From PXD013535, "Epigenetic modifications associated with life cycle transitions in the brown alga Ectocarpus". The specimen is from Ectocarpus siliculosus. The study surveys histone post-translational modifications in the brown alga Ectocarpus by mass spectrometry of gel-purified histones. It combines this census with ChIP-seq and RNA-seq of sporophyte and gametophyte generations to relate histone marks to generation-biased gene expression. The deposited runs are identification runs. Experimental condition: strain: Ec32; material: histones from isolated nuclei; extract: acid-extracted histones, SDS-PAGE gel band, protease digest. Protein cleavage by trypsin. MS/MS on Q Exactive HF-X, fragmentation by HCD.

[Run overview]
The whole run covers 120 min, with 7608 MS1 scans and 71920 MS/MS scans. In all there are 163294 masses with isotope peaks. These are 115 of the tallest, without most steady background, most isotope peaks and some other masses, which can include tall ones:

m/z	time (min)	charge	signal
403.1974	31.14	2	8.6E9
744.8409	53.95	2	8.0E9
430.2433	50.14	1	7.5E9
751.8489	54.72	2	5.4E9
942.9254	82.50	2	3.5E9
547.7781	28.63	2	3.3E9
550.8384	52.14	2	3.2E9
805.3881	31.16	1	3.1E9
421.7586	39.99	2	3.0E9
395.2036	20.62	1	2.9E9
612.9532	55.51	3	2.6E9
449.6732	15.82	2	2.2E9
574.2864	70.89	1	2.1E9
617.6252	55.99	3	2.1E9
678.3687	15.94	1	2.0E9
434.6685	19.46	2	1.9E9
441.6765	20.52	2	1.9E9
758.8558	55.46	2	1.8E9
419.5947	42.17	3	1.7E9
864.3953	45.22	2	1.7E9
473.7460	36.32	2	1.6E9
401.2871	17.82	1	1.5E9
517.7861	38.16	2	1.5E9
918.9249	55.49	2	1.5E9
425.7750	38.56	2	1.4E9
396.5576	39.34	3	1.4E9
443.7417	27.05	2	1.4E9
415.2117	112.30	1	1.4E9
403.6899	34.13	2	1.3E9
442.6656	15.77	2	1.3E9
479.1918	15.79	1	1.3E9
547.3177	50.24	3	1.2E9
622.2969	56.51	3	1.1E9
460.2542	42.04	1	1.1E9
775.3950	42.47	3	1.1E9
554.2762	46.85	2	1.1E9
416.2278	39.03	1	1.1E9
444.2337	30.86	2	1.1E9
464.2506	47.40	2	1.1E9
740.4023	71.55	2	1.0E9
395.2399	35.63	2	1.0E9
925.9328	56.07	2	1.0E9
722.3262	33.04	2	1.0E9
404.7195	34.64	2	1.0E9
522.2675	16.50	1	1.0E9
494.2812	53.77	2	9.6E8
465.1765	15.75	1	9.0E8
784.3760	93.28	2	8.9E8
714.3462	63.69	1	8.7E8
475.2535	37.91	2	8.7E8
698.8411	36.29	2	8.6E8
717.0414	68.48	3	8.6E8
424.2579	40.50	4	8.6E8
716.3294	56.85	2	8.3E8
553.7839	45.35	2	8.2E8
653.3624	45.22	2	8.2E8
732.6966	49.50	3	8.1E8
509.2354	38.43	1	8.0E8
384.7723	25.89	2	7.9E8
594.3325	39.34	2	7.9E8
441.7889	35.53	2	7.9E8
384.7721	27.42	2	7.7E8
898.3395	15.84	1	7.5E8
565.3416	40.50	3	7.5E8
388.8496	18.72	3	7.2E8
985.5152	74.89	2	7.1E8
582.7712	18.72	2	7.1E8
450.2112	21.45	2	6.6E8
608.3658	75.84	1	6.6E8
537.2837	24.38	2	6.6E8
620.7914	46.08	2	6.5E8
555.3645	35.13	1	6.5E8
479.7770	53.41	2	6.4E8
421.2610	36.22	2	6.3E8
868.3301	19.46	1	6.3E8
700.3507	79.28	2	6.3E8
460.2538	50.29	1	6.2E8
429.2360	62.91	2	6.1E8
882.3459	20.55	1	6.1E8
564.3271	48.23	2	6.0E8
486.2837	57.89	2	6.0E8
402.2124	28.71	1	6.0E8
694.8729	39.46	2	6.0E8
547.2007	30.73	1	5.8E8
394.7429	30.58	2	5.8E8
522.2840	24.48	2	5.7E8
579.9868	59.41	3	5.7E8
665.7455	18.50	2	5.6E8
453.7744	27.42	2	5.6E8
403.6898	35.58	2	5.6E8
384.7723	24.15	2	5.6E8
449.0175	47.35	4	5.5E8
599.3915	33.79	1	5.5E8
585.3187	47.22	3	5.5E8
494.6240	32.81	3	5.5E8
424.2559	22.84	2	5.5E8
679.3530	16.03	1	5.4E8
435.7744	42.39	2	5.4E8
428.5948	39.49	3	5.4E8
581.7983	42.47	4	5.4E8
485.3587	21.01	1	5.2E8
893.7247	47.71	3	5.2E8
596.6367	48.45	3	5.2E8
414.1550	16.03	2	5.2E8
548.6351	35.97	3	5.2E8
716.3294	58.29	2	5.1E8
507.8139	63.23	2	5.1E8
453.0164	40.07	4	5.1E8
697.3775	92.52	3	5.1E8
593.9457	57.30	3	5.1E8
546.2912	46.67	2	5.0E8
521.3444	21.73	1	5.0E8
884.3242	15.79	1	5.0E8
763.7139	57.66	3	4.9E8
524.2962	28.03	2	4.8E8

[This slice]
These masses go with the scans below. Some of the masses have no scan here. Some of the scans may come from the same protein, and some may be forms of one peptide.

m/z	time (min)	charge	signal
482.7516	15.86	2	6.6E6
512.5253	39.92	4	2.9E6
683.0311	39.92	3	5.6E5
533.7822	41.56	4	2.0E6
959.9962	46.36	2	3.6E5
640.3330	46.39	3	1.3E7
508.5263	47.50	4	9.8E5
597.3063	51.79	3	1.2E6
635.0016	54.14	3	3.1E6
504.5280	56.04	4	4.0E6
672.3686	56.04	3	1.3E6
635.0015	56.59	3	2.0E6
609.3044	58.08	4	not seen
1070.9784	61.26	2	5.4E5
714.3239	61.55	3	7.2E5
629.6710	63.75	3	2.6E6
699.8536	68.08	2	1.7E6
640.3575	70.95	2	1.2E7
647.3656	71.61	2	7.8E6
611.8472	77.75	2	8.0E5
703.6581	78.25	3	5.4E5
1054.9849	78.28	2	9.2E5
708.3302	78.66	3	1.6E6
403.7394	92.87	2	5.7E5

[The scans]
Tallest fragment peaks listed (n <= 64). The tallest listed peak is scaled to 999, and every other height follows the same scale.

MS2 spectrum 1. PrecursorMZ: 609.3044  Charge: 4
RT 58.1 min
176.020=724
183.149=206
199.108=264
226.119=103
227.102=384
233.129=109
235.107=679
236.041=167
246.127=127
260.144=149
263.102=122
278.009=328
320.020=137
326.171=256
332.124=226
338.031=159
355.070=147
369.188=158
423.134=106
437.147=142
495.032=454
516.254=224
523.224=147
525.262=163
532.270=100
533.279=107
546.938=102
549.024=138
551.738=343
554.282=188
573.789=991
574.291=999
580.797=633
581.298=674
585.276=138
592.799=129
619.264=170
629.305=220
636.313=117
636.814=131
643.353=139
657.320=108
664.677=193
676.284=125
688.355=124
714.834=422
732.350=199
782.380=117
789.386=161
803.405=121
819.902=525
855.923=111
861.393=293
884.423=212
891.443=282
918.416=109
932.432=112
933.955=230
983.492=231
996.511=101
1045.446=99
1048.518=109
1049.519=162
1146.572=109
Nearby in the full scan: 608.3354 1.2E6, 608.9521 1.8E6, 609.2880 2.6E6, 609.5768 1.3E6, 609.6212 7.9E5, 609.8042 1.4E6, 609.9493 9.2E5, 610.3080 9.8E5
Peaks accounted for: no ion series assigned
Proposed peptide: no confident match

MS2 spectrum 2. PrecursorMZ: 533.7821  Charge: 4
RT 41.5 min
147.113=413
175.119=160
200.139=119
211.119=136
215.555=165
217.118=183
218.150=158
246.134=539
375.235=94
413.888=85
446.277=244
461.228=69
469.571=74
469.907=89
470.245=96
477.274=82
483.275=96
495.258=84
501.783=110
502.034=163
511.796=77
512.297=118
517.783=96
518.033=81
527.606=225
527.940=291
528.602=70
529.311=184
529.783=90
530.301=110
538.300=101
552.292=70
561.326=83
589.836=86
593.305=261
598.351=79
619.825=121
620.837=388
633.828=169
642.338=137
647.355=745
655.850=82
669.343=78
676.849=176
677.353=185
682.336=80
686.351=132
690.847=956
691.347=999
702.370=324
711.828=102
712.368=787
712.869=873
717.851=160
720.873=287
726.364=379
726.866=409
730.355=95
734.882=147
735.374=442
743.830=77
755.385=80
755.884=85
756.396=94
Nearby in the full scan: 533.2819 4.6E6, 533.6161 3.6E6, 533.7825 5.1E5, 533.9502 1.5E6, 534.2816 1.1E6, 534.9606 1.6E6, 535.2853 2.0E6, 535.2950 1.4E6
Peaks accounted for:
175.119,y1+ +R
375.235,y3+ +TV
446.277,y4+ +A
593.305,y5+ +M[+15.9949]
711.828,y14++
511.796,b10++
561.326,b11++ +V
589.836,b12++ +G
647.355,b13++ +D
720.873,b14++ +M[+15.9949]
529.311,y5-CH4SO+
712.368,b14-NH3++
517.783,prec-CH4SO++++
518.033,prec-CH4SO++++ isotope
712.869,b14-NH3++ isotope
Proposed peptide: GRLNRLPSAGVGDM[+15.9949]VM[+15.9949]ATVR
Probability: 99%

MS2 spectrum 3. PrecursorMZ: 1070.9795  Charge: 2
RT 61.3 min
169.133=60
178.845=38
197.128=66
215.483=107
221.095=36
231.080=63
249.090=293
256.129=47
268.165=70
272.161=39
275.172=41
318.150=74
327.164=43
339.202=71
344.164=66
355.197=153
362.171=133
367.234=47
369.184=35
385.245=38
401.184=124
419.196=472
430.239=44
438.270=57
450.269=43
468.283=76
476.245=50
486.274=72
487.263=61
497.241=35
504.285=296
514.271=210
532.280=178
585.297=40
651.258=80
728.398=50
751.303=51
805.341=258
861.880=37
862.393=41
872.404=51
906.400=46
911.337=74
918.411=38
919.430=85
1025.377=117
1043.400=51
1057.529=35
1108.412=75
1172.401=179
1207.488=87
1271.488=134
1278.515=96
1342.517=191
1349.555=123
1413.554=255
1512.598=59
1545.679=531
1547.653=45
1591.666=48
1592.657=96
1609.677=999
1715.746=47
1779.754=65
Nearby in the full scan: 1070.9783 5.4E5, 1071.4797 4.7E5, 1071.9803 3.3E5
Peaks accounted for:
275.172,y3+ +GAK
476.245,y5+ +NS
751.303,y7+ +C[+57.0215]D
911.337,y8+ +C[+57.0215]
1025.377,y9+ +N
1172.401,y10+ +M[+15.9949]
1271.488,y11+ +V
1342.517,y12+ +A
1413.554,y13+ +A
1609.677,y15+ +PV
805.341,y15++
861.880,y16++ +L
249.090,b2+ +M[+15.9949]T
362.171,b3+ +L
419.196,b4+ +G
532.280,b5+ +L
728.398,b7+ +PV
1779.754,b16+
1108.412,y10-CH4SO+
1207.488,y11-CH4SO+
1278.515,y12-CH4SO+
1349.555,y13-CH4SO+
1545.679,y15-CH4SO+
1591.666,y15-H2O+
1592.657,y15-NH3+
231.080,b2-H2O+
344.164,b3-H2O+
355.197,b4-CH4SO+
401.184,b4-H2O+
468.283,b5-CH4SO+
514.271,b5-H2O+
1715.746,b16-CH4SO+
221.095,a2+
504.285,a5+
169.133,internal PV-CO
197.128,internal PV
268.165,internal GLP
272.161,internal TLG
318.150,internal AVM[+15.9949]
339.202,internal PVAA
367.234,internal GLPV
385.245,internal TLGL
438.270,internal PVAAV
Proposed peptide: M[+15.9949]TLGLPVAAVM[+15.9949]NC[+57.0215]C[+57.0215]DNSGAK
Probability: 99%

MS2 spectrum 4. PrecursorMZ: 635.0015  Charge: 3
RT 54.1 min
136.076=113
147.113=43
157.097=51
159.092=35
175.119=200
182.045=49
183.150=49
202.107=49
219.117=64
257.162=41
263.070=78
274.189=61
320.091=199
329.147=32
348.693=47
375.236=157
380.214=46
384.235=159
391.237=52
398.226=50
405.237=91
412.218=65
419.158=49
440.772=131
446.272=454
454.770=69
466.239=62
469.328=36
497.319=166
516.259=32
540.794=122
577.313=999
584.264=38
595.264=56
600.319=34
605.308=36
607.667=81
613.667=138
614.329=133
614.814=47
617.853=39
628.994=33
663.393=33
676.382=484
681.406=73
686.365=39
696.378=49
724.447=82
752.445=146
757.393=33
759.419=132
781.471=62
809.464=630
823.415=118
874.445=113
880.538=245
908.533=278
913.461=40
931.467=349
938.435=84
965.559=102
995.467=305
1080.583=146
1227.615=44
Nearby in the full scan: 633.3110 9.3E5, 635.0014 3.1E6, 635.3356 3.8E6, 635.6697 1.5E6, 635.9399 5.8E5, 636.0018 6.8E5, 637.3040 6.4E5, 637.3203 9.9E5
Relative to scan 2, the neutral mass is about 229.12 Da lighter. The peaks in common include scan 2's y1+, y3+ and y4+.
Peaks accounted for:
175.119,y1+ +R
274.189,y2+ +V
375.236,y3+ +T
446.272,y4+ +A
577.313,y5+ +M
676.382,y6+ +V
823.415,y7+ +M[+15.9949]
995.467,y9+ +GD
384.235,b3+ +LNR
497.319,b4+ +L
681.406,b6+ +PS
752.445,b7+ +A
809.464,b8+ +G
405.237,b8++
908.533,b9+ +V
454.770,b9++
965.559,b10+ +G
1080.583,b11+ +D
540.794,b11++
1227.615,b12+ +M[+15.9949]
257.162,y2-NH3+
759.419,y7-CH4SO+
874.445,y8-CH4SO+
931.467,y9-CH4SO+
663.393,b6-H2O+
605.308,b12-H2O++
469.328,a4+
724.447,a7+
781.471,a8+
880.538,a9+
613.667,prec-CH4SO+++
628.994,prec-H2O+++
157.097,internal GV
263.070,internal DM[+15.9949]
320.091,internal GDM[+15.9949]
329.147,internal GVGD
412.218,internal PSAGV
419.158,internal VGDM[+15.9949]
Proposed peptide: LNRLPSAGVGDM[+15.9949]VMATVR
Probability: 99%

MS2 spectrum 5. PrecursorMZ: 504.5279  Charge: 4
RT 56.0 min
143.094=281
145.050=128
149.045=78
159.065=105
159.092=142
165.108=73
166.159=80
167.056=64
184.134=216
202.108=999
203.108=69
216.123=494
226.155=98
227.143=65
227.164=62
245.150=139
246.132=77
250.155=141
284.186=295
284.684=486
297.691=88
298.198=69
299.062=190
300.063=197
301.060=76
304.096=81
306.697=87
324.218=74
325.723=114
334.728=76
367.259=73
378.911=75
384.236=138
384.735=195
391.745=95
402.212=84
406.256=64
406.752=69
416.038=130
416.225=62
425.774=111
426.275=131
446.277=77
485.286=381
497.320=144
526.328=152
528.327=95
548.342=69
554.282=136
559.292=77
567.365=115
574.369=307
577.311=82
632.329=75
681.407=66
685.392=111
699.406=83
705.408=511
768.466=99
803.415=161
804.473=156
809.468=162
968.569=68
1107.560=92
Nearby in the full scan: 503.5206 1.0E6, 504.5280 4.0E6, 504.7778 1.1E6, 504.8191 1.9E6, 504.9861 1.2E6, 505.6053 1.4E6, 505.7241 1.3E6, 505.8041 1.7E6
Compared with scan 4, the neutral mass is about 112.10 Da heavier. The peaks in common include that scan's b3+, b4+, b6+ and b8+. Moved by the same mass: scan 4's y9+ to 1107.560 (y10+ here).
Peaks accounted for:
574.369,y5+
705.408,y6+ +M
804.473,y7+ +V
1107.560,y10+ +GDM
554.282,y10++
632.329,y12++ +GV
384.236,b3+ +LNR
497.320,b4+ +L
297.691,b5++ +P
681.407,b6+ +S
809.468,b8+ +AG
Proposed peptide: LNRLPSAGVGDMVMATVRK
Probability: 99%

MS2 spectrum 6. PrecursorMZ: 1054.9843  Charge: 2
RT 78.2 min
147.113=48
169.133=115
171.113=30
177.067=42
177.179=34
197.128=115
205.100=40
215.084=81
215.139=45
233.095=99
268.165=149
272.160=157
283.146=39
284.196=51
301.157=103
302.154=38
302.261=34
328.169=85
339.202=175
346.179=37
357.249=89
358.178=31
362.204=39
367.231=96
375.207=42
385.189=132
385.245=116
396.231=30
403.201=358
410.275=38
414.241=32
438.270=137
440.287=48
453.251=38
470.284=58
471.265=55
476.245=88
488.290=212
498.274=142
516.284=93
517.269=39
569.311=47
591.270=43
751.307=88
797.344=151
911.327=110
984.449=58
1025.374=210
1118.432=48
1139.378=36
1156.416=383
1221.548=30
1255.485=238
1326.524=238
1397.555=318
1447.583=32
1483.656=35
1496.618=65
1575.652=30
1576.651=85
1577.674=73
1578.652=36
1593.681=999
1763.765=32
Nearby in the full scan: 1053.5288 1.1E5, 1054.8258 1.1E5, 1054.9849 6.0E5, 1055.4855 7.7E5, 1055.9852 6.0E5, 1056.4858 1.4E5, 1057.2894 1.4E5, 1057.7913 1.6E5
Relative to scan 3, the neutral mass is about 31.99 Da lighter. Recurring here: scan 3's y5+, y7+, y8+ and y9+.
Peaks accounted for:
147.113,y1+ +K
362.204,y4+ +SGA
476.245,y5+ +N
591.270,y6+ +D
751.307,y7+ +C[+57.0215]
911.327,y8+ +C[+57.0215]
1025.374,y9+ +N
1156.416,y10+ +M
1255.485,y11+ +V
1326.524,y12+ +A
1397.555,y13+ +A
1496.618,y14+ +V
1593.681,y15+ +P
797.344,y15++
233.095,b2+ +MT
346.179,b3+ +L
403.201,b4+ +G
516.284,b5+ +L
1576.651,y15-NH3+
215.084,b2-H2O+
328.169,b3-H2O+
385.189,b4-H2O+
498.274,b5-H2O+
205.100,a2+
375.207,a4+
488.290,a5+
169.133,internal PV-CO
171.113,internal LG
197.128,internal PV
215.139,internal TL
268.165,internal GLP
272.160,internal TLG
284.196,internal LGL
302.154,internal AVM
339.202,internal PVAA
367.231,internal GLPV
385.245,internal TLGL
438.270,internal PVAAV
569.311,internal PVAAVM
Proposed peptide: MTLGLPVAAVMNC[+57.0215]C[+57.0215]DNSGAK
Probability: 99%

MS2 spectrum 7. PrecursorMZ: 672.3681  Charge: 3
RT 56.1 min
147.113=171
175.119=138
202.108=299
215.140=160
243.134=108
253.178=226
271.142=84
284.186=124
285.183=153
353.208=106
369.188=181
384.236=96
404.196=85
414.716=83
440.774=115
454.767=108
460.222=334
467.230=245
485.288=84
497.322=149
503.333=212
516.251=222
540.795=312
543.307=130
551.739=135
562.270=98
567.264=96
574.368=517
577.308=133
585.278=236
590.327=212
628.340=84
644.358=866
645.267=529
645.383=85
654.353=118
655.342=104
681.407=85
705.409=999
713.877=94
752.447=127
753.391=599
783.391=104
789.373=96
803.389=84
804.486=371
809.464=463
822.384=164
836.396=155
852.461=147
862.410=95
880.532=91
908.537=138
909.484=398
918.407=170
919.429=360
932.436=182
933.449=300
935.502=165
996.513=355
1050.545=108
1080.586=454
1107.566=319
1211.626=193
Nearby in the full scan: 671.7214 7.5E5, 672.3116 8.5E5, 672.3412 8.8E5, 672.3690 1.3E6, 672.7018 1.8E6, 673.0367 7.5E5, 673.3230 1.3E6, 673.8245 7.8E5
The same neutral mass as scan 5, at another charge and at about the same time. Recurring here: scan 5's b3+, b4+, b6+, b8+, y5+, y6+, y7+ and y10+.
Peaks accounted for:
147.113,y1+ +K
503.333,y4+ +TVR
574.368,y5+ +A
705.409,y6+ +M
353.208,y6++
804.486,y7+ +V
1050.545,y9+ +DM
1107.566,y10+ +G
384.236,b3+ +LNR
497.322,b4+ +L
681.407,b6+ +PS
752.447,b7+ +A
809.464,b8+ +G
908.537,b9+ +V
454.767,b9++
1080.586,b11+ +GD
540.795,b11++
1211.626,b12+ +M
880.532,a9+
Proposed peptide: LNRLPSAGVGDMVMATVRK
Probability: 99%

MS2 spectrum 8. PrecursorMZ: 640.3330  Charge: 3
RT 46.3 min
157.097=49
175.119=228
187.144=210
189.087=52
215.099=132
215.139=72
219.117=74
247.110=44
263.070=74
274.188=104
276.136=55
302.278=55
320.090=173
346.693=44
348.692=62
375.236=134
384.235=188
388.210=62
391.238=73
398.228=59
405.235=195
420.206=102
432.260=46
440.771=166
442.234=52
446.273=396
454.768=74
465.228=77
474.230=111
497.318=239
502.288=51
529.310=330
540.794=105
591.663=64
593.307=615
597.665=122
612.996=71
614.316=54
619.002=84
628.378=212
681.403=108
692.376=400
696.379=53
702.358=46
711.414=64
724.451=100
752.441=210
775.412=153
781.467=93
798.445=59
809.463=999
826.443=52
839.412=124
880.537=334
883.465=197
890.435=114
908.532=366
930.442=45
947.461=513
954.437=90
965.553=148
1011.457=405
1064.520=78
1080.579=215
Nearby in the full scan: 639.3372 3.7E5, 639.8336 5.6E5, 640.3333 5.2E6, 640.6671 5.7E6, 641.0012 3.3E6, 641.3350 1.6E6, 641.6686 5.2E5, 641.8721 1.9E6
Relative to scan 4, this peptide measures about 15.99 Da heavier. The peaks in common include scan 4's b9++, b10+, b11+, b11++, y1+, y2+, y3+ and y4+. Shifted by that mass: that scan's y5+ to 593.307, y6+ to 692.376, y7+ to 839.412, y9+ to 1011.457.
Peaks accounted for:
175.119,y1+ +R
274.188,y2+ +V
375.236,y3+ +T
446.273,y4+ +A
593.307,y5+ +M[+15.9949]
692.376,y6+ +V
346.693,y6++
839.412,y7+ +M[+15.9949]
420.206,y7++
954.437,y8+ +D
1011.457,y9+ +G
384.235,b3+ +LNR
497.318,b4+ +L
681.403,b6+ +PS
752.441,b7+ +A
809.463,b8+ +G
405.235,b8++
908.532,b9+ +V
454.768,b9++
965.553,b10+ +G
1080.579,b11+ +D
540.794,b11++
614.316,b12++ +M[+15.9949]
529.310,y5-CH4SO+
628.378,y6-CH4SO+
775.412,y7-CH4SO+
388.210,y7-CH4SO++
890.435,y8-CH4SO+
947.461,y9-CH4SO+
724.451,a7+
781.467,a8+
880.537,a9+
619.002,prec-CH4SO+++
157.097,internal GV
219.117,internal M[+15.9949]V-CO
247.110,internal M[+15.9949]V
263.070,internal DM[+15.9949]
320.090,internal GDM[+15.9949]
Proposed peptide: LNRLPSAGVGDM[+15.9949]VM[+15.9949]ATVR
Probability: 99%

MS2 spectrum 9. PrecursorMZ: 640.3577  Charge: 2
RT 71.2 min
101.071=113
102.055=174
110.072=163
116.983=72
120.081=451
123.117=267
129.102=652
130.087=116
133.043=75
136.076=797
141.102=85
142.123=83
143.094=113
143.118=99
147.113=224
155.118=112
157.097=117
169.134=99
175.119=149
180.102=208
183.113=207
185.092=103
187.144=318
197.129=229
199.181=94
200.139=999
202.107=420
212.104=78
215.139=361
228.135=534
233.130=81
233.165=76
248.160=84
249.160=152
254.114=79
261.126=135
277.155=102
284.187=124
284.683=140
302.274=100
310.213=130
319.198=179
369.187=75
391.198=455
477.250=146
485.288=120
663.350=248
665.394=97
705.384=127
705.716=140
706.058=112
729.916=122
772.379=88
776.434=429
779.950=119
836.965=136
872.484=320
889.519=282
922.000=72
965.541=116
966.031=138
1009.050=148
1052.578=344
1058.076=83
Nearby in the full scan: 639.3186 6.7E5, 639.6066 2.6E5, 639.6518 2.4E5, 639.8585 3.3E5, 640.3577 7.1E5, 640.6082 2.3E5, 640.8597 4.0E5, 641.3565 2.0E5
Peaks accounted for:
147.113,y1+ +K
477.250,y4+ +C[+57.0215]GI
663.350,y6+ +SV
776.434,y7+ +I
889.519,y8+ +I
1052.578,y9+ +Y
228.135,b2+ +NL
391.198,b3+ +Y
129.102,y1-H2O+
130.087,y1-NH3+
872.484,y8-NH3+
200.139,a2+
133.043,C(cam) immonium
136.076,Y immonium
Proposed peptide: NLYIISVC[+57.0215]GIK
Probability: 99%

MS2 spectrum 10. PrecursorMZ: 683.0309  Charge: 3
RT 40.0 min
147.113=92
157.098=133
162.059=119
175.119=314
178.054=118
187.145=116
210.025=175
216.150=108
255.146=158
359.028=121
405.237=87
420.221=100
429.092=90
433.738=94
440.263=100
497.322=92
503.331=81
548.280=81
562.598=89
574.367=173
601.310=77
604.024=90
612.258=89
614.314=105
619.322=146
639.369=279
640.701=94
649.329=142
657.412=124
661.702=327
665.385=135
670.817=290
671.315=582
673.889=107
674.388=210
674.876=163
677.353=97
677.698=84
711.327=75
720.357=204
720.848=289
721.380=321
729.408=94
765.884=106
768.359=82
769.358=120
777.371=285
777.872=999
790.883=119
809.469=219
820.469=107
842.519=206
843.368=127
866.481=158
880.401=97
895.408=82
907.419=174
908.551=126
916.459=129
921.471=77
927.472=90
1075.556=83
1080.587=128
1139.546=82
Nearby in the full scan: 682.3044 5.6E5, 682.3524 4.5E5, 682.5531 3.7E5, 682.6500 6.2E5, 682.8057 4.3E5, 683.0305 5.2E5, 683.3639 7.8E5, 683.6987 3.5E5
Relative to scan 5, this peptide measures about 31.99 Da heavier. Recurring here: scan 5's b4+, b8+ and y5+. Shifted by that mass: scan 5's y10+ to 1139.546.
Peaks accounted for:
147.113,y1+ +K
503.331,y4+ +TVR
574.367,y5+ +A
820.469,y7+ +VM[+15.9949]
1139.546,y10+ +GDM[+15.9949]
497.322,b4+
809.469,b8+
405.237,b8++
1080.587,b11+ +VGD
614.314,b12++ +M[+15.9949]
657.412,y6-CH4SO+
1075.556,y10-CH4SO+
661.702,prec-CH4SO+++
677.353,prec-NH3+++
Proposed peptide: LNRLPSAGVGDM[+15.9949]VM[+15.9949]ATVRK
Probability: 90%

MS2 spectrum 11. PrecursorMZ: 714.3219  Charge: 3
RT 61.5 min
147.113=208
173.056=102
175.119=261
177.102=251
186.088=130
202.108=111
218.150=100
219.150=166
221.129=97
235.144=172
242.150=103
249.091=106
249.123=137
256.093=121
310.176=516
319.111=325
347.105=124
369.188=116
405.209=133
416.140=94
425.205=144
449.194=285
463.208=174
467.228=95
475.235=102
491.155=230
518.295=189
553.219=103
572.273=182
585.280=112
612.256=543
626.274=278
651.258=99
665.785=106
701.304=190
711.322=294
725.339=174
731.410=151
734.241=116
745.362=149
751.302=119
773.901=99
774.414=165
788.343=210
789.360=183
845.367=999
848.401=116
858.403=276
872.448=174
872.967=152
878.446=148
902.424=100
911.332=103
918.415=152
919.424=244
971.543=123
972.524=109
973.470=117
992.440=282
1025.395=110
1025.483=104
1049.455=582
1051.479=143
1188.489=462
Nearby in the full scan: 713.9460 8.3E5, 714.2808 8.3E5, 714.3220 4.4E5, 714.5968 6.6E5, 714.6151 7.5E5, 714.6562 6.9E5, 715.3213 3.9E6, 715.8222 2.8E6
The same neutral mass as scan 3, at another charge and at about the same time. Recurring here: scan 3's b2+, y7+, y8+ and y9+.
Peaks accounted for:
147.113,y1+ +K
218.150,y2+ +A
751.302,y7+
911.332,y8+ +C[+57.0215]
1025.395,y9+ +N
249.091,b2+ +M[+15.9949]T
Proposed peptide: M[+15.9949]TLGLPVAAVM[+15.9949]NC[+57.0215]C[+57.0215]DNSGAK
Probability: 90%

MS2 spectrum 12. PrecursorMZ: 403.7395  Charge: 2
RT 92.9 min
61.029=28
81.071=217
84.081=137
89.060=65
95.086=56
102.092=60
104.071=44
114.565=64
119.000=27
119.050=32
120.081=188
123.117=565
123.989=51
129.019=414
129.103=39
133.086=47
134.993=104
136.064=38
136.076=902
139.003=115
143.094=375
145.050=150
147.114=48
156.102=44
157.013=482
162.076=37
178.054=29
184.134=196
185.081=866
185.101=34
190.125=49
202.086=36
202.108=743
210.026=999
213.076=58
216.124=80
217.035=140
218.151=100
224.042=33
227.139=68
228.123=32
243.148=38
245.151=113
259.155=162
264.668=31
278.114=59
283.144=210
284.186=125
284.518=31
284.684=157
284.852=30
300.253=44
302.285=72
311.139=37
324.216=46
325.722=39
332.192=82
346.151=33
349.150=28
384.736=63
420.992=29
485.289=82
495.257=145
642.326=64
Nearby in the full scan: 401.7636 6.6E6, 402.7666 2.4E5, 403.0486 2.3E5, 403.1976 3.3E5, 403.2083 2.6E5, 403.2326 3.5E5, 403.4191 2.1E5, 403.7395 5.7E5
Peaks accounted for: no ion series assigned
Proposed peptide: unknown

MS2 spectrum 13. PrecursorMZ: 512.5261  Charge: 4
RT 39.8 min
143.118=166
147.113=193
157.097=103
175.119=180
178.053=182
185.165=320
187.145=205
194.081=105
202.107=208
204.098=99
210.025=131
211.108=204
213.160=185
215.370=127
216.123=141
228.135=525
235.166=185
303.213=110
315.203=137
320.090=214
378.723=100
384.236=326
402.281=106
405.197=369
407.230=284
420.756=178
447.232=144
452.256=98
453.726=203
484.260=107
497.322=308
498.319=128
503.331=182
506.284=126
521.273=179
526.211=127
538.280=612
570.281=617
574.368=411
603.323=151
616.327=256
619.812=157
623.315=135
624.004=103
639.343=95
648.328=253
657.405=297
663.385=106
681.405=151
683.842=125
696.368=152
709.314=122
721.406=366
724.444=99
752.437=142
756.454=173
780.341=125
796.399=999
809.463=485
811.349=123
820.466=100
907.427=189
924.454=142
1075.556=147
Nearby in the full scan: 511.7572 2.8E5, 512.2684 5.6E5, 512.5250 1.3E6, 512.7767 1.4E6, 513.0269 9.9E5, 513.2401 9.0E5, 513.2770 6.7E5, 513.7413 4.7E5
The same neutral mass as scan 10, at another charge and at about the same time. Recurring here: scan 10's b4+, b8+, y1+, y4+, y5+ and y7+.
Peaks accounted for:
147.113,y1+ +K
303.213,y2+ +R
402.281,y3+ +V
503.331,y4+ +T
574.368,y5+ +A
721.406,y6+ +M[+15.9949]
820.466,y7+ +V
484.260,y8++ +M[+15.9949]
570.281,y10++ +GD
619.812,y11++ +V
648.328,y12++ +G
683.842,y13++ +A
228.135,b2+ +LN
384.236,b3+ +R
497.322,b4+ +L
681.405,b6+ +PS
752.437,b7+ +A
809.463,b8+ +G
657.405,y6-CH4SO+
452.256,y8-CH4SO++
1075.556,y10-CH4SO+
538.280,y10-CH4SO++
616.327,y12-CH4SO++
211.108,b2-NH3+
663.385,b6-H2O+
724.444,a7+
320.090,internal GDM[+15.9949]
Proposed peptide: LNRLPSAGVGDM[+15.9949]VM[+15.9949]ATVRK
Probability: 99%
Probably co-isolated: VQFQNPYK (2+, m/z 512.27): y3+ 407.230, y4+ 521.273, y6+ 796.399, y7+ 924.454

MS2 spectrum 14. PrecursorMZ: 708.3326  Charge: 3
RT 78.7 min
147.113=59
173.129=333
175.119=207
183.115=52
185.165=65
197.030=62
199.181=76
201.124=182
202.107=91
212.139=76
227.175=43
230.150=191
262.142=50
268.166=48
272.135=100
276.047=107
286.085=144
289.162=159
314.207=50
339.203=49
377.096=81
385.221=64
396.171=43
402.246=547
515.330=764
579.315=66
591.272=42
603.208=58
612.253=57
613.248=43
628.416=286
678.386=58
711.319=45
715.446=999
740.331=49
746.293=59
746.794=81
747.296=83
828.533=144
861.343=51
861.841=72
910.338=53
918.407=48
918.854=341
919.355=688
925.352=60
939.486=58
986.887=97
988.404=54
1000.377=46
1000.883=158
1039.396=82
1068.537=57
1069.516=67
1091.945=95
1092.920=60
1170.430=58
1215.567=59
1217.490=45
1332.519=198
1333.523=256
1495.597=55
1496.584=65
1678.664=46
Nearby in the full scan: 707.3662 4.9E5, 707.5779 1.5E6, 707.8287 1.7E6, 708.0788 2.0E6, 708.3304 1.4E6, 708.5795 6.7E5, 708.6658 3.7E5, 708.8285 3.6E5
Peaks accounted for:
147.113,y1+ +K
591.272,y6+
925.352,y8+ +C[+57.0215]C[+71.0371]
1039.396,y9+ +N
1170.430,y10+ +M
201.124,y2-NH3+
Proposed peptide: MTLGLPVAAVMNC[+57.0215]C[+71.0371]DNSGAK
Probability: 35%

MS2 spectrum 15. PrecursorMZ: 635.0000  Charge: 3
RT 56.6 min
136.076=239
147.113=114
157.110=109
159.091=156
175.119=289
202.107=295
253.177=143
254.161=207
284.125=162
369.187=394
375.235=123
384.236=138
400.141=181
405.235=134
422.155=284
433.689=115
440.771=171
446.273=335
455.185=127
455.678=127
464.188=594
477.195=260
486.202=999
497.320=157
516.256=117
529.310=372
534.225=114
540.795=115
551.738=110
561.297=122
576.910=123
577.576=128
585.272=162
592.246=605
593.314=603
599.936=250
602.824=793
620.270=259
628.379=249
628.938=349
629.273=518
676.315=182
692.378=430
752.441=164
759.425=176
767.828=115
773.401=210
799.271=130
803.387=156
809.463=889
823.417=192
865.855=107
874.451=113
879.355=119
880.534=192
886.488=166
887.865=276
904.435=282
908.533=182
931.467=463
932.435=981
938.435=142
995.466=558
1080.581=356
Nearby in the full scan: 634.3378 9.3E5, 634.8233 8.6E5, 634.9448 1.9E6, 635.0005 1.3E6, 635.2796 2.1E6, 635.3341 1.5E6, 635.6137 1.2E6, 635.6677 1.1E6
Same precursor as scan 4, but 2 min later. A modification may sit on another residue here, which would move the fragments between the two sites. Shared peaks include scan 4's b9+, b11+, b11++, y1+, y3+, y4+, y7+ and y9+.
Peaks accounted for:
175.119,y1+ +R
375.235,y3+ +TV
446.273,y4+ +A
593.314,y5+ +M[+15.9949]
692.378,y6+ +V
823.417,y7+ +M
995.466,y9+ +GD
384.236,b3+ +LNR
497.320,b4+ +L
752.441,b7+ +PSA
809.463,b8+ +G
405.235,b8++
908.533,b9+ +V
1080.581,b11+ +GD
540.795,b11++
157.110,y1-H2O+
529.310,y5-CH4SO+
628.379,y6-CH4SO+
874.451,y8-CH4SO+
931.467,y9-CH4SO+
880.534,a9+
Proposed peptide: LNRLPSAGVGDMVM[+15.9949]ATVR
Probability: 99%

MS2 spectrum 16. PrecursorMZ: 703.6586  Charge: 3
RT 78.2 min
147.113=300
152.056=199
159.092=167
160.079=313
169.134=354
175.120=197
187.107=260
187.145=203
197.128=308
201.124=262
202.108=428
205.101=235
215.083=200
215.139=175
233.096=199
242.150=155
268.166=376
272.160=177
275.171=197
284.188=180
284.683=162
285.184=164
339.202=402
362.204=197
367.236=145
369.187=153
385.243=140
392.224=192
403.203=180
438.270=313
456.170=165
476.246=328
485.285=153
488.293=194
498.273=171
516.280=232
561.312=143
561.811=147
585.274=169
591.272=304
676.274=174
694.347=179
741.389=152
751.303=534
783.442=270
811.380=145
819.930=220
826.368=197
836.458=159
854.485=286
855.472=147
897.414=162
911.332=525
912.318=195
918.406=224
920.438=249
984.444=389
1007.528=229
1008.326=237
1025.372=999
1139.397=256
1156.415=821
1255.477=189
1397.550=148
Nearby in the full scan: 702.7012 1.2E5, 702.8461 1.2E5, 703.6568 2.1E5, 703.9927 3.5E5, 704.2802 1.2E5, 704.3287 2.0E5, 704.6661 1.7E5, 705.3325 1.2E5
Same neutral mass as scan 6, in a different charge state and at about the same time. The peaks in common include that scan's y5+, y6+, y7+, y8+, y9+, y10+, y11+ and y13+.
Peaks accounted for:
147.113,y1+ +K
275.171,y3+ +GA
362.204,y4+ +S
476.246,y5+ +N
591.272,y6+ +D
751.303,y7+ +C[+57.0215]
911.332,y8+ +C[+57.0215]
456.170,y8++
1025.372,y9+ +N
1156.415,y10+ +M
1255.477,y11+ +V
1397.550,y13+ +AA
233.096,b2+ +MT
403.203,b4+ +LG
516.280,b5+ +L
783.442,b8+ +PVA
854.485,b9+ +A
201.124,y2-NH3+
1139.397,y10-NH3+
215.083,b2-H2O+
498.273,b5-H2O+
205.101,a2+
169.134,internal PV-CO
187.145,internal TL-CO
197.128,internal PV
215.139,internal TL
242.150,internal VAA
268.166,internal GLP
272.160,internal TLG
339.202,internal PVAA
367.236,internal GLPV
385.243,internal TLGL
438.270,internal PVAAV
Proposed peptide: MTLGLPVAAVMNC[+57.0215]C[+57.0215]DNSGAK
Probability: 99%

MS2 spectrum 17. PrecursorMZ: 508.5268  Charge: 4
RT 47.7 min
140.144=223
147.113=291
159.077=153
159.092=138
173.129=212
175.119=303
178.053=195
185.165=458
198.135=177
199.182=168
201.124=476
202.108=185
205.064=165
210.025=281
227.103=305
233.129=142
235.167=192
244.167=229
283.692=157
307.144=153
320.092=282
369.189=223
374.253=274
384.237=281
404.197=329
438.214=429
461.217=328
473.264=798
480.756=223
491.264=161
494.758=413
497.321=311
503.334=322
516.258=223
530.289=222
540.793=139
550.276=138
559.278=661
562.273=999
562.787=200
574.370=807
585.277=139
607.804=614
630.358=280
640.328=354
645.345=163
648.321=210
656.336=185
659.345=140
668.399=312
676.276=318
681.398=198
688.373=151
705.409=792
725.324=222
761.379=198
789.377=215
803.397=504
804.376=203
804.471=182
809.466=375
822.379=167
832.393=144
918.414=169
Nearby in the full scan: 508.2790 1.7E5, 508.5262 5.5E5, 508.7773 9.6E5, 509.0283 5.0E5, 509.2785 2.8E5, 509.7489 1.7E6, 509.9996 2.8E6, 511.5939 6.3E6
Compared with scan 10, the neutral mass is about 15.99 Da lighter. The peaks in common include that scan's b4+, b8+, y1+, y4+ and y5+. Shifted by that mass: scan 10's y7+ to 804.471.
Peaks accounted for:
147.113,y1+ +K
503.334,y4+ +TVR
574.370,y5+ +A
705.409,y6+ +M
804.471,y7+ +V
640.328,y12++
384.237,b3+ +LNR
497.321,b4+ +L
681.398,b6+ +PS
809.466,b8+ +AG
540.793,b11++ +VGD
688.373,y6-NH3+
320.092,internal GDM[+15.9949]
Proposed peptide: LNRLPSAGVGDM[+15.9949]VMATVRK
Probability: 99%

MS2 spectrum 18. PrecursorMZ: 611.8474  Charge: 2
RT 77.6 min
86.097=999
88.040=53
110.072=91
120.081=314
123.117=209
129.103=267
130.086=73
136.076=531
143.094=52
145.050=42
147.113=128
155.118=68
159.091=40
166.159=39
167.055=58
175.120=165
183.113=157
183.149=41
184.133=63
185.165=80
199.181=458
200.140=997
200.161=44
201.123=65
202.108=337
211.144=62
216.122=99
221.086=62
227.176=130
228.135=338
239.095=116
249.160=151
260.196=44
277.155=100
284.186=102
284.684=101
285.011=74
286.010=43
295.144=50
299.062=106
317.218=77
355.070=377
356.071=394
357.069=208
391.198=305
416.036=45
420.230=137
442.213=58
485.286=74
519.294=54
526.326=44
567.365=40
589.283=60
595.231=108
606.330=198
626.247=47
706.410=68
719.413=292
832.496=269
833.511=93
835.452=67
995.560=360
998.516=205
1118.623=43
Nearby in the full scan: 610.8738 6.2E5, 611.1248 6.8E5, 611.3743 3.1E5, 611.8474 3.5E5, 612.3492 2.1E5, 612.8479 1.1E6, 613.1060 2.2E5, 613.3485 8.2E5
Compared with scan 9, the neutral mass is about 57.02 Da lighter. Recurring here: scan 9's b2+, b3+ and y1+. Moved by the same mass: that scan's y4+ to 420.230, y6+ to 606.330, y7+ to 719.413, y8+ to 832.496, y9+ to 995.560.
Peaks accounted for:
147.113,y1+ +K
260.196,y2+ +I
317.218,y3+ +G
420.230,y4+ +C
519.294,y5+ +V
606.330,y6+ +S
719.413,y7+ +I
832.496,y8+ +I
995.560,y9+ +Y
228.135,b2+ +NL
391.198,b3+ +Y
129.103,y1-H2O+
130.086,y1-NH3+
200.140,a2+
183.113,internal IS-H2O
199.181,internal II-CO
201.123,internal IS
227.176,internal II
249.160,internal LY-CO
277.155,internal LY
86.097,L/I immonium
136.076,Y immonium
Proposed peptide: NLYIISVCGIK
Probability: 99%

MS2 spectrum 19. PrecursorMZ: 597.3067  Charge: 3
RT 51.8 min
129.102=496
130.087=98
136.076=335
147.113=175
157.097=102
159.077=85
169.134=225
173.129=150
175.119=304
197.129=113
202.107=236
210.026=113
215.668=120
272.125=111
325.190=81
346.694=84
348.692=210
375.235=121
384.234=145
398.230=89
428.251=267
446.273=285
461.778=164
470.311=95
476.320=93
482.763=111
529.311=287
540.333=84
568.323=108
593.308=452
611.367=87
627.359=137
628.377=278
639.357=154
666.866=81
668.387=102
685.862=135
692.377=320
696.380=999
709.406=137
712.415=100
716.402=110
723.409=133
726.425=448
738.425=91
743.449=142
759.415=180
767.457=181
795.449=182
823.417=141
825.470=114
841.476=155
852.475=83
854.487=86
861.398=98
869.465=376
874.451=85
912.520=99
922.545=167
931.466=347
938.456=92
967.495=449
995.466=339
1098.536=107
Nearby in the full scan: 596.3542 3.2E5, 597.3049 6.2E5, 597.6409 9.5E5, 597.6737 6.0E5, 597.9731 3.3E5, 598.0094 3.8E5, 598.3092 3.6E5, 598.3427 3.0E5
Relative to scan 15, this peptide measures about 113.08 Da lighter. Shared peaks include scan 15's y1+, y3+, y4+, y5+, y6+, y7+ and y9+. Shifted by that mass, divided by the ion's charge: that scan's b4+ to 384.234 (b3+ here), b7+ to 639.357 (b6+ here), b8+ to 696.380 (b7+ here), b8++ to 348.692 (b7++ here), b9+ to 795.449 (b8+ here).
Peaks accounted for:
175.119,y1+ +R
375.235,y3+ +TV
446.273,y4+ +A
593.308,y5+ +M[+15.9949]
692.377,y6+ +V
346.694,y6++
823.417,y7+ +M
995.466,y9+ +GD
384.234,b3+ +NRL
568.323,b5+ +PS
639.357,b6+ +A
696.380,b7+ +G
348.692,b7++
795.449,b8+ +V
398.230,b8++
852.475,b9+ +G
967.495,b10+ +D
1098.536,b11+ +M
529.311,y5-CH4SO+
628.377,y6-CH4SO+
759.415,y7-CH4SO+
874.451,y8-CH4SO+
931.466,y9-CH4SO+
611.367,a6+
668.387,a7+
767.457,a8+
272.125,internal VGD
Proposed peptide: NRLPSAGVGDMVM[+15.9949]ATVR
Probability: 99%

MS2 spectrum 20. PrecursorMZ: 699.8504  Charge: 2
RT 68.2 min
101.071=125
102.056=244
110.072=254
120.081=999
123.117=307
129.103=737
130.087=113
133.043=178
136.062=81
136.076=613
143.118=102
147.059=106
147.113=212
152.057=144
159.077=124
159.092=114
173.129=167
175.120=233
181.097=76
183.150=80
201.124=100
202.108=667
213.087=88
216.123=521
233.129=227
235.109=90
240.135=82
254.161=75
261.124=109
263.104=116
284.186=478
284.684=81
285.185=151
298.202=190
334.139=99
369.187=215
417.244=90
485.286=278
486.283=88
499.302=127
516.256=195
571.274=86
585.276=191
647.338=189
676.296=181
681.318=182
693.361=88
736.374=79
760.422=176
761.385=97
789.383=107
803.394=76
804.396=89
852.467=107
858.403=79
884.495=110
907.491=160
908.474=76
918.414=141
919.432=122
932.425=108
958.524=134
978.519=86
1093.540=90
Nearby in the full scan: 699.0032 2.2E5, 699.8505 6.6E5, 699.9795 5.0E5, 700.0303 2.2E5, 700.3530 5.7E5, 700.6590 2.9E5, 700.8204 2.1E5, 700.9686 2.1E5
Peaks accounted for:
147.113,y1+ +K
417.244,y4+ +AQA
647.338,y6+ +TE
760.422,y7+ +L
907.491,y8+ +F
978.519,y9+ +A
159.077,b2+ +AS
129.103,y1-H2O+
130.087,y1-NH3+
201.124,y2-NH3+
101.071,Q immonium
102.056,E immonium
120.081,F immonium
Proposed peptide: ASFDAFLTEAQAK
Probability: 99%

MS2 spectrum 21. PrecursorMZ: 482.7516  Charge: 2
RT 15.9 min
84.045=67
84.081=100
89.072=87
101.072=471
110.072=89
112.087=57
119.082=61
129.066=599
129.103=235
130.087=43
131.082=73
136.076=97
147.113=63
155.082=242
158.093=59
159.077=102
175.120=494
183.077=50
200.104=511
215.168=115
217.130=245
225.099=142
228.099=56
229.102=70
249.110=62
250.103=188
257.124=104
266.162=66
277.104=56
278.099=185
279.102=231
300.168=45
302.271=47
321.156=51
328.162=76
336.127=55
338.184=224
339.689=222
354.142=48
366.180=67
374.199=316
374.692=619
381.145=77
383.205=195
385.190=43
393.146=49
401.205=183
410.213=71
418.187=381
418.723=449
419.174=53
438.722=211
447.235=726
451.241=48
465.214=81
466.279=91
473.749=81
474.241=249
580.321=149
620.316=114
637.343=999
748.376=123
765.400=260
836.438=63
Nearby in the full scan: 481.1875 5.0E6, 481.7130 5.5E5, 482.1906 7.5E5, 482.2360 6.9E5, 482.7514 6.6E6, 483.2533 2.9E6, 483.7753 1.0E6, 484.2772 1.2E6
Peaks accounted for:
175.120,y1+ +R
338.184,y2+ +Y
466.279,y3+ +K
580.321,y4+ +N
637.343,y5+ +G
765.400,y6+ +Q
383.205,y6++
836.438,y7+ +A
418.723,y7++
447.235,y8++ +G
129.066,b2+ +AG
200.104,b3+ +A
328.162,b4+ +Q
158.093,y1-NH3+
321.156,y2-NH3+
620.316,y5-NH3+
748.376,y6-NH3+
374.692,y6-NH3++
410.213,y7-NH3++
438.722,y8-NH3++
101.072,a2+
300.168,a4+
473.749,prec-H2O++
474.241,prec-NH3++
257.124,internal GAQ
84.045,Q-NH3 immonium
84.081,K-NH3 immonium
112.087,R-NH3 immonium
136.076,Y immonium
Proposed peptide: AGAQGNKYR
Probability: 99%

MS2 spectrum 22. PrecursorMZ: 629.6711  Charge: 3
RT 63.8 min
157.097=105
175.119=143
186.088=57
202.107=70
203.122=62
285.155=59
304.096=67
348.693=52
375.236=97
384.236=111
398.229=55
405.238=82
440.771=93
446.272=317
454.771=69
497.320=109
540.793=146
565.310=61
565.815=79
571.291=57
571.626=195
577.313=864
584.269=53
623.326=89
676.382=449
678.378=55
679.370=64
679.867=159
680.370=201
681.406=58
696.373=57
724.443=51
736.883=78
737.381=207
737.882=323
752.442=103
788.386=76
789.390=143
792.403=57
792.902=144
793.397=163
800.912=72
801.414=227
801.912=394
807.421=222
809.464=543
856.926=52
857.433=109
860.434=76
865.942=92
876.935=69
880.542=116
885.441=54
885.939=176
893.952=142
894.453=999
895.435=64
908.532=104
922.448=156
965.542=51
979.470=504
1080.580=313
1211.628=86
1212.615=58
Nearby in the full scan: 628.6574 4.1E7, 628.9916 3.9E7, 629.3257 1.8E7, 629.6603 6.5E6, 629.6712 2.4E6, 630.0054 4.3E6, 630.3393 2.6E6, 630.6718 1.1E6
Against scan 15, this peptide measures about 15.99 Da lighter. Shared peaks include scan 15's b8+, b8++, b9+, b11+, b11++, y1+, y3+ and y4+. Moved by the same mass: scan 15's y5+ to 577.313, y6+ to 676.382, y7+ to 807.421, y9+ to 979.470.
Peaks accounted for:
175.119,y1+ +R
375.236,y3+ +TV
446.272,y4+ +A
577.313,y5+ +M
676.382,y6+ +V
807.421,y7+ +M
922.448,y8+ +D
979.470,y9+ +G
384.236,b3+ +LNR
497.320,b4+ +L
681.406,b6+ +PS
752.442,b7+ +A
809.464,b8+ +G
405.238,b8++
908.532,b9+ +V
454.771,b9++
1080.580,b11+ +GD
540.793,b11++
1211.628,b12+ +M
724.443,a7+
880.542,a9+
157.097,internal GV
285.155,internal AGVG
304.096,internal GDM
Proposed peptide: LNRLPSAGVGDMVMATVR
Probability: 99%

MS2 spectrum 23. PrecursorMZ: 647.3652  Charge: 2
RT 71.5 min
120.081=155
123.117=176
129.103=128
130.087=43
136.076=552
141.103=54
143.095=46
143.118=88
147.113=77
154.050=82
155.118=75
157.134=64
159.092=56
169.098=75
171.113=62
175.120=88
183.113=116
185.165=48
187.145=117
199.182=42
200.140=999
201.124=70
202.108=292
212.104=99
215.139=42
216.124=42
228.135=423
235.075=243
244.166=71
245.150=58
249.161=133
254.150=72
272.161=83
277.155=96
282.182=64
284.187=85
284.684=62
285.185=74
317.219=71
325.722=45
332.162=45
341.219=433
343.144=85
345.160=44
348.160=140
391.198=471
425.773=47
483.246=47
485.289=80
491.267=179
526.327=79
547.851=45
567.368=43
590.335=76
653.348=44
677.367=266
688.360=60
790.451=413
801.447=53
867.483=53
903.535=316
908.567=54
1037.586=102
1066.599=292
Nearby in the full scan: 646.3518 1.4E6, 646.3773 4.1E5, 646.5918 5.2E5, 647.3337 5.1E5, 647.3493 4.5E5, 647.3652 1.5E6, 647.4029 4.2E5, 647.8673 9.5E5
Relative to scan 9, the neutral mass is about 14.01 Da heavier. Recurring here: that scan's b2+, b3+ and y1+. Shifted by that mass: scan 9's y4+ to 491.267, y6+ to 677.367, y7+ to 790.451, y8+ to 903.535, y9+ to 1066.599.
Peaks accounted for:
147.113,y1+ +K
317.219,y3+ +GI
491.267,y4+ +C[+71.0371]
590.335,y5+ +V
677.367,y6+ +S
790.451,y7+ +I
903.535,y8+ +I
1066.599,y9+ +Y
228.135,b2+ +NL
391.198,b3+ +Y
129.103,y1-H2O+
130.087,y1-NH3+
200.140,a2+
143.118,internal GI-CO
171.113,internal GI
183.113,internal IS-H2O
201.124,internal IS
249.161,internal LY-CO
277.155,internal LY
345.160,internal C[+71.0371]GI
136.076,Y immonium
Proposed peptide: NLYIISVC[+71.0371]GIK
Probability: 90%

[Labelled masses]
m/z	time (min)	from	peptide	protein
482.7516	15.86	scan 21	AGAQGNKYR	60S ribosomal protein L23 (D8LGN4)
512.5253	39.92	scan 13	LNRLPSAGVGDM[+15.9949]VM[+15.9949]ATVRK	60S ribosomal protein L23 (D8LGN4)
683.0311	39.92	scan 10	LNRLPSAGVGDM[+15.9949]VM[+15.9949]ATVRK	60S ribosomal protein L23 (D8LGN4)
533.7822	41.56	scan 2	GRLNRLPSAGVGDM[+15.9949]VM[+15.9949]ATVR	60S ribosomal protein L23 (D8LGN4)
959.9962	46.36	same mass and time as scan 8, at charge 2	LNRLPSAGVGDM[+15.9949]VM[+15.9949]ATVR	60S ribosomal protein L23 (D8LGN4)
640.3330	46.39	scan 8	LNRLPSAGVGDM[+15.9949]VM[+15.9949]ATVR	60S ribosomal protein L23 (D8LGN4)
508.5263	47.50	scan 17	LNRLPSAGVGDM[+15.9949]VMATVRK	60S ribosomal protein L23 (D8LGN4)
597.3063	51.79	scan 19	NRLPSAGVGDMVM[+15.9949]ATVR	60S ribosomal protein L23 (D8LGN4)
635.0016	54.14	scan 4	LNRLPSAGVGDM[+15.9949]VMATVR	60S ribosomal protein L23 (D8LGN4)
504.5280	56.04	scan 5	LNRLPSAGVGDMVMATVRK	60S ribosomal protein L23 (D8LGN4)
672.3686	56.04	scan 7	LNRLPSAGVGDMVMATVRK	60S ribosomal protein L23 (D8LGN4)
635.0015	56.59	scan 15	LNRLPSAGVGDMVM[+15.9949]ATVR	60S ribosomal protein L23 (D8LGN4)
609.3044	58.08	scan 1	no label	-
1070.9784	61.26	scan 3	M[+15.9949]TLGLPVAAVM[+15.9949]NC[+57.0215]C[+57.0215]DNSGAK	60S ribosomal protein L23 (D8LGN4)
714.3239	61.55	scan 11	M[+15.9949]TLGLPVAAVM[+15.9949]NC[+57.0215]C[+57.0215]DNSGAK	60S ribosomal protein L23 (D8LGN4)
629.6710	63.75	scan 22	LNRLPSAGVGDMVMATVR	60S ribosomal protein L23 (D8LGN4)
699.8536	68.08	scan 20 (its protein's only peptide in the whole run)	ASFDAFLTEAQAK	rpoC2 (rests on one peptide)
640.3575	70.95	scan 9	NLYIISVC[+57.0215]GIK	60S ribosomal protein L23 (D8LGN4)
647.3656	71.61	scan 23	NLYIISVC[+71.0371]GIK	60S ribosomal protein L23 (D8LGN4)
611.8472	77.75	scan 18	NLYIISVCGIK	60S ribosomal protein L23 (D8LGN4)
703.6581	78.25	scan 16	MTLGLPVAAVMNC[+57.0215]C[+57.0215]DNSGAK	60S ribosomal protein L23 (D8LGN4)
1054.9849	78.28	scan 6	MTLGLPVAAVMNC[+57.0215]C[+57.0215]DNSGAK	60S ribosomal protein L23 (D8LGN4)
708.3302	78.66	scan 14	MTLGLPVAAVMNC[+57.0215]C[+71.0371]DNSGAK (only a guess)	60S ribosomal protein L23 (D8LGN4), if the peptide is right
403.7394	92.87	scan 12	no label	-

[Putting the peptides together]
- Scans 2, 3, 4, 5, 6, 7, 8, 9, 10, 11, 13, 15, 16, 17, 18, 19, 21, 22 and 23: 7 peptides of 60S ribosomal protein L23 (Esi_0174_0048, D8LGN4). These scans cover residues 7-67 of its 140 residues. Scan 14 may belong here too.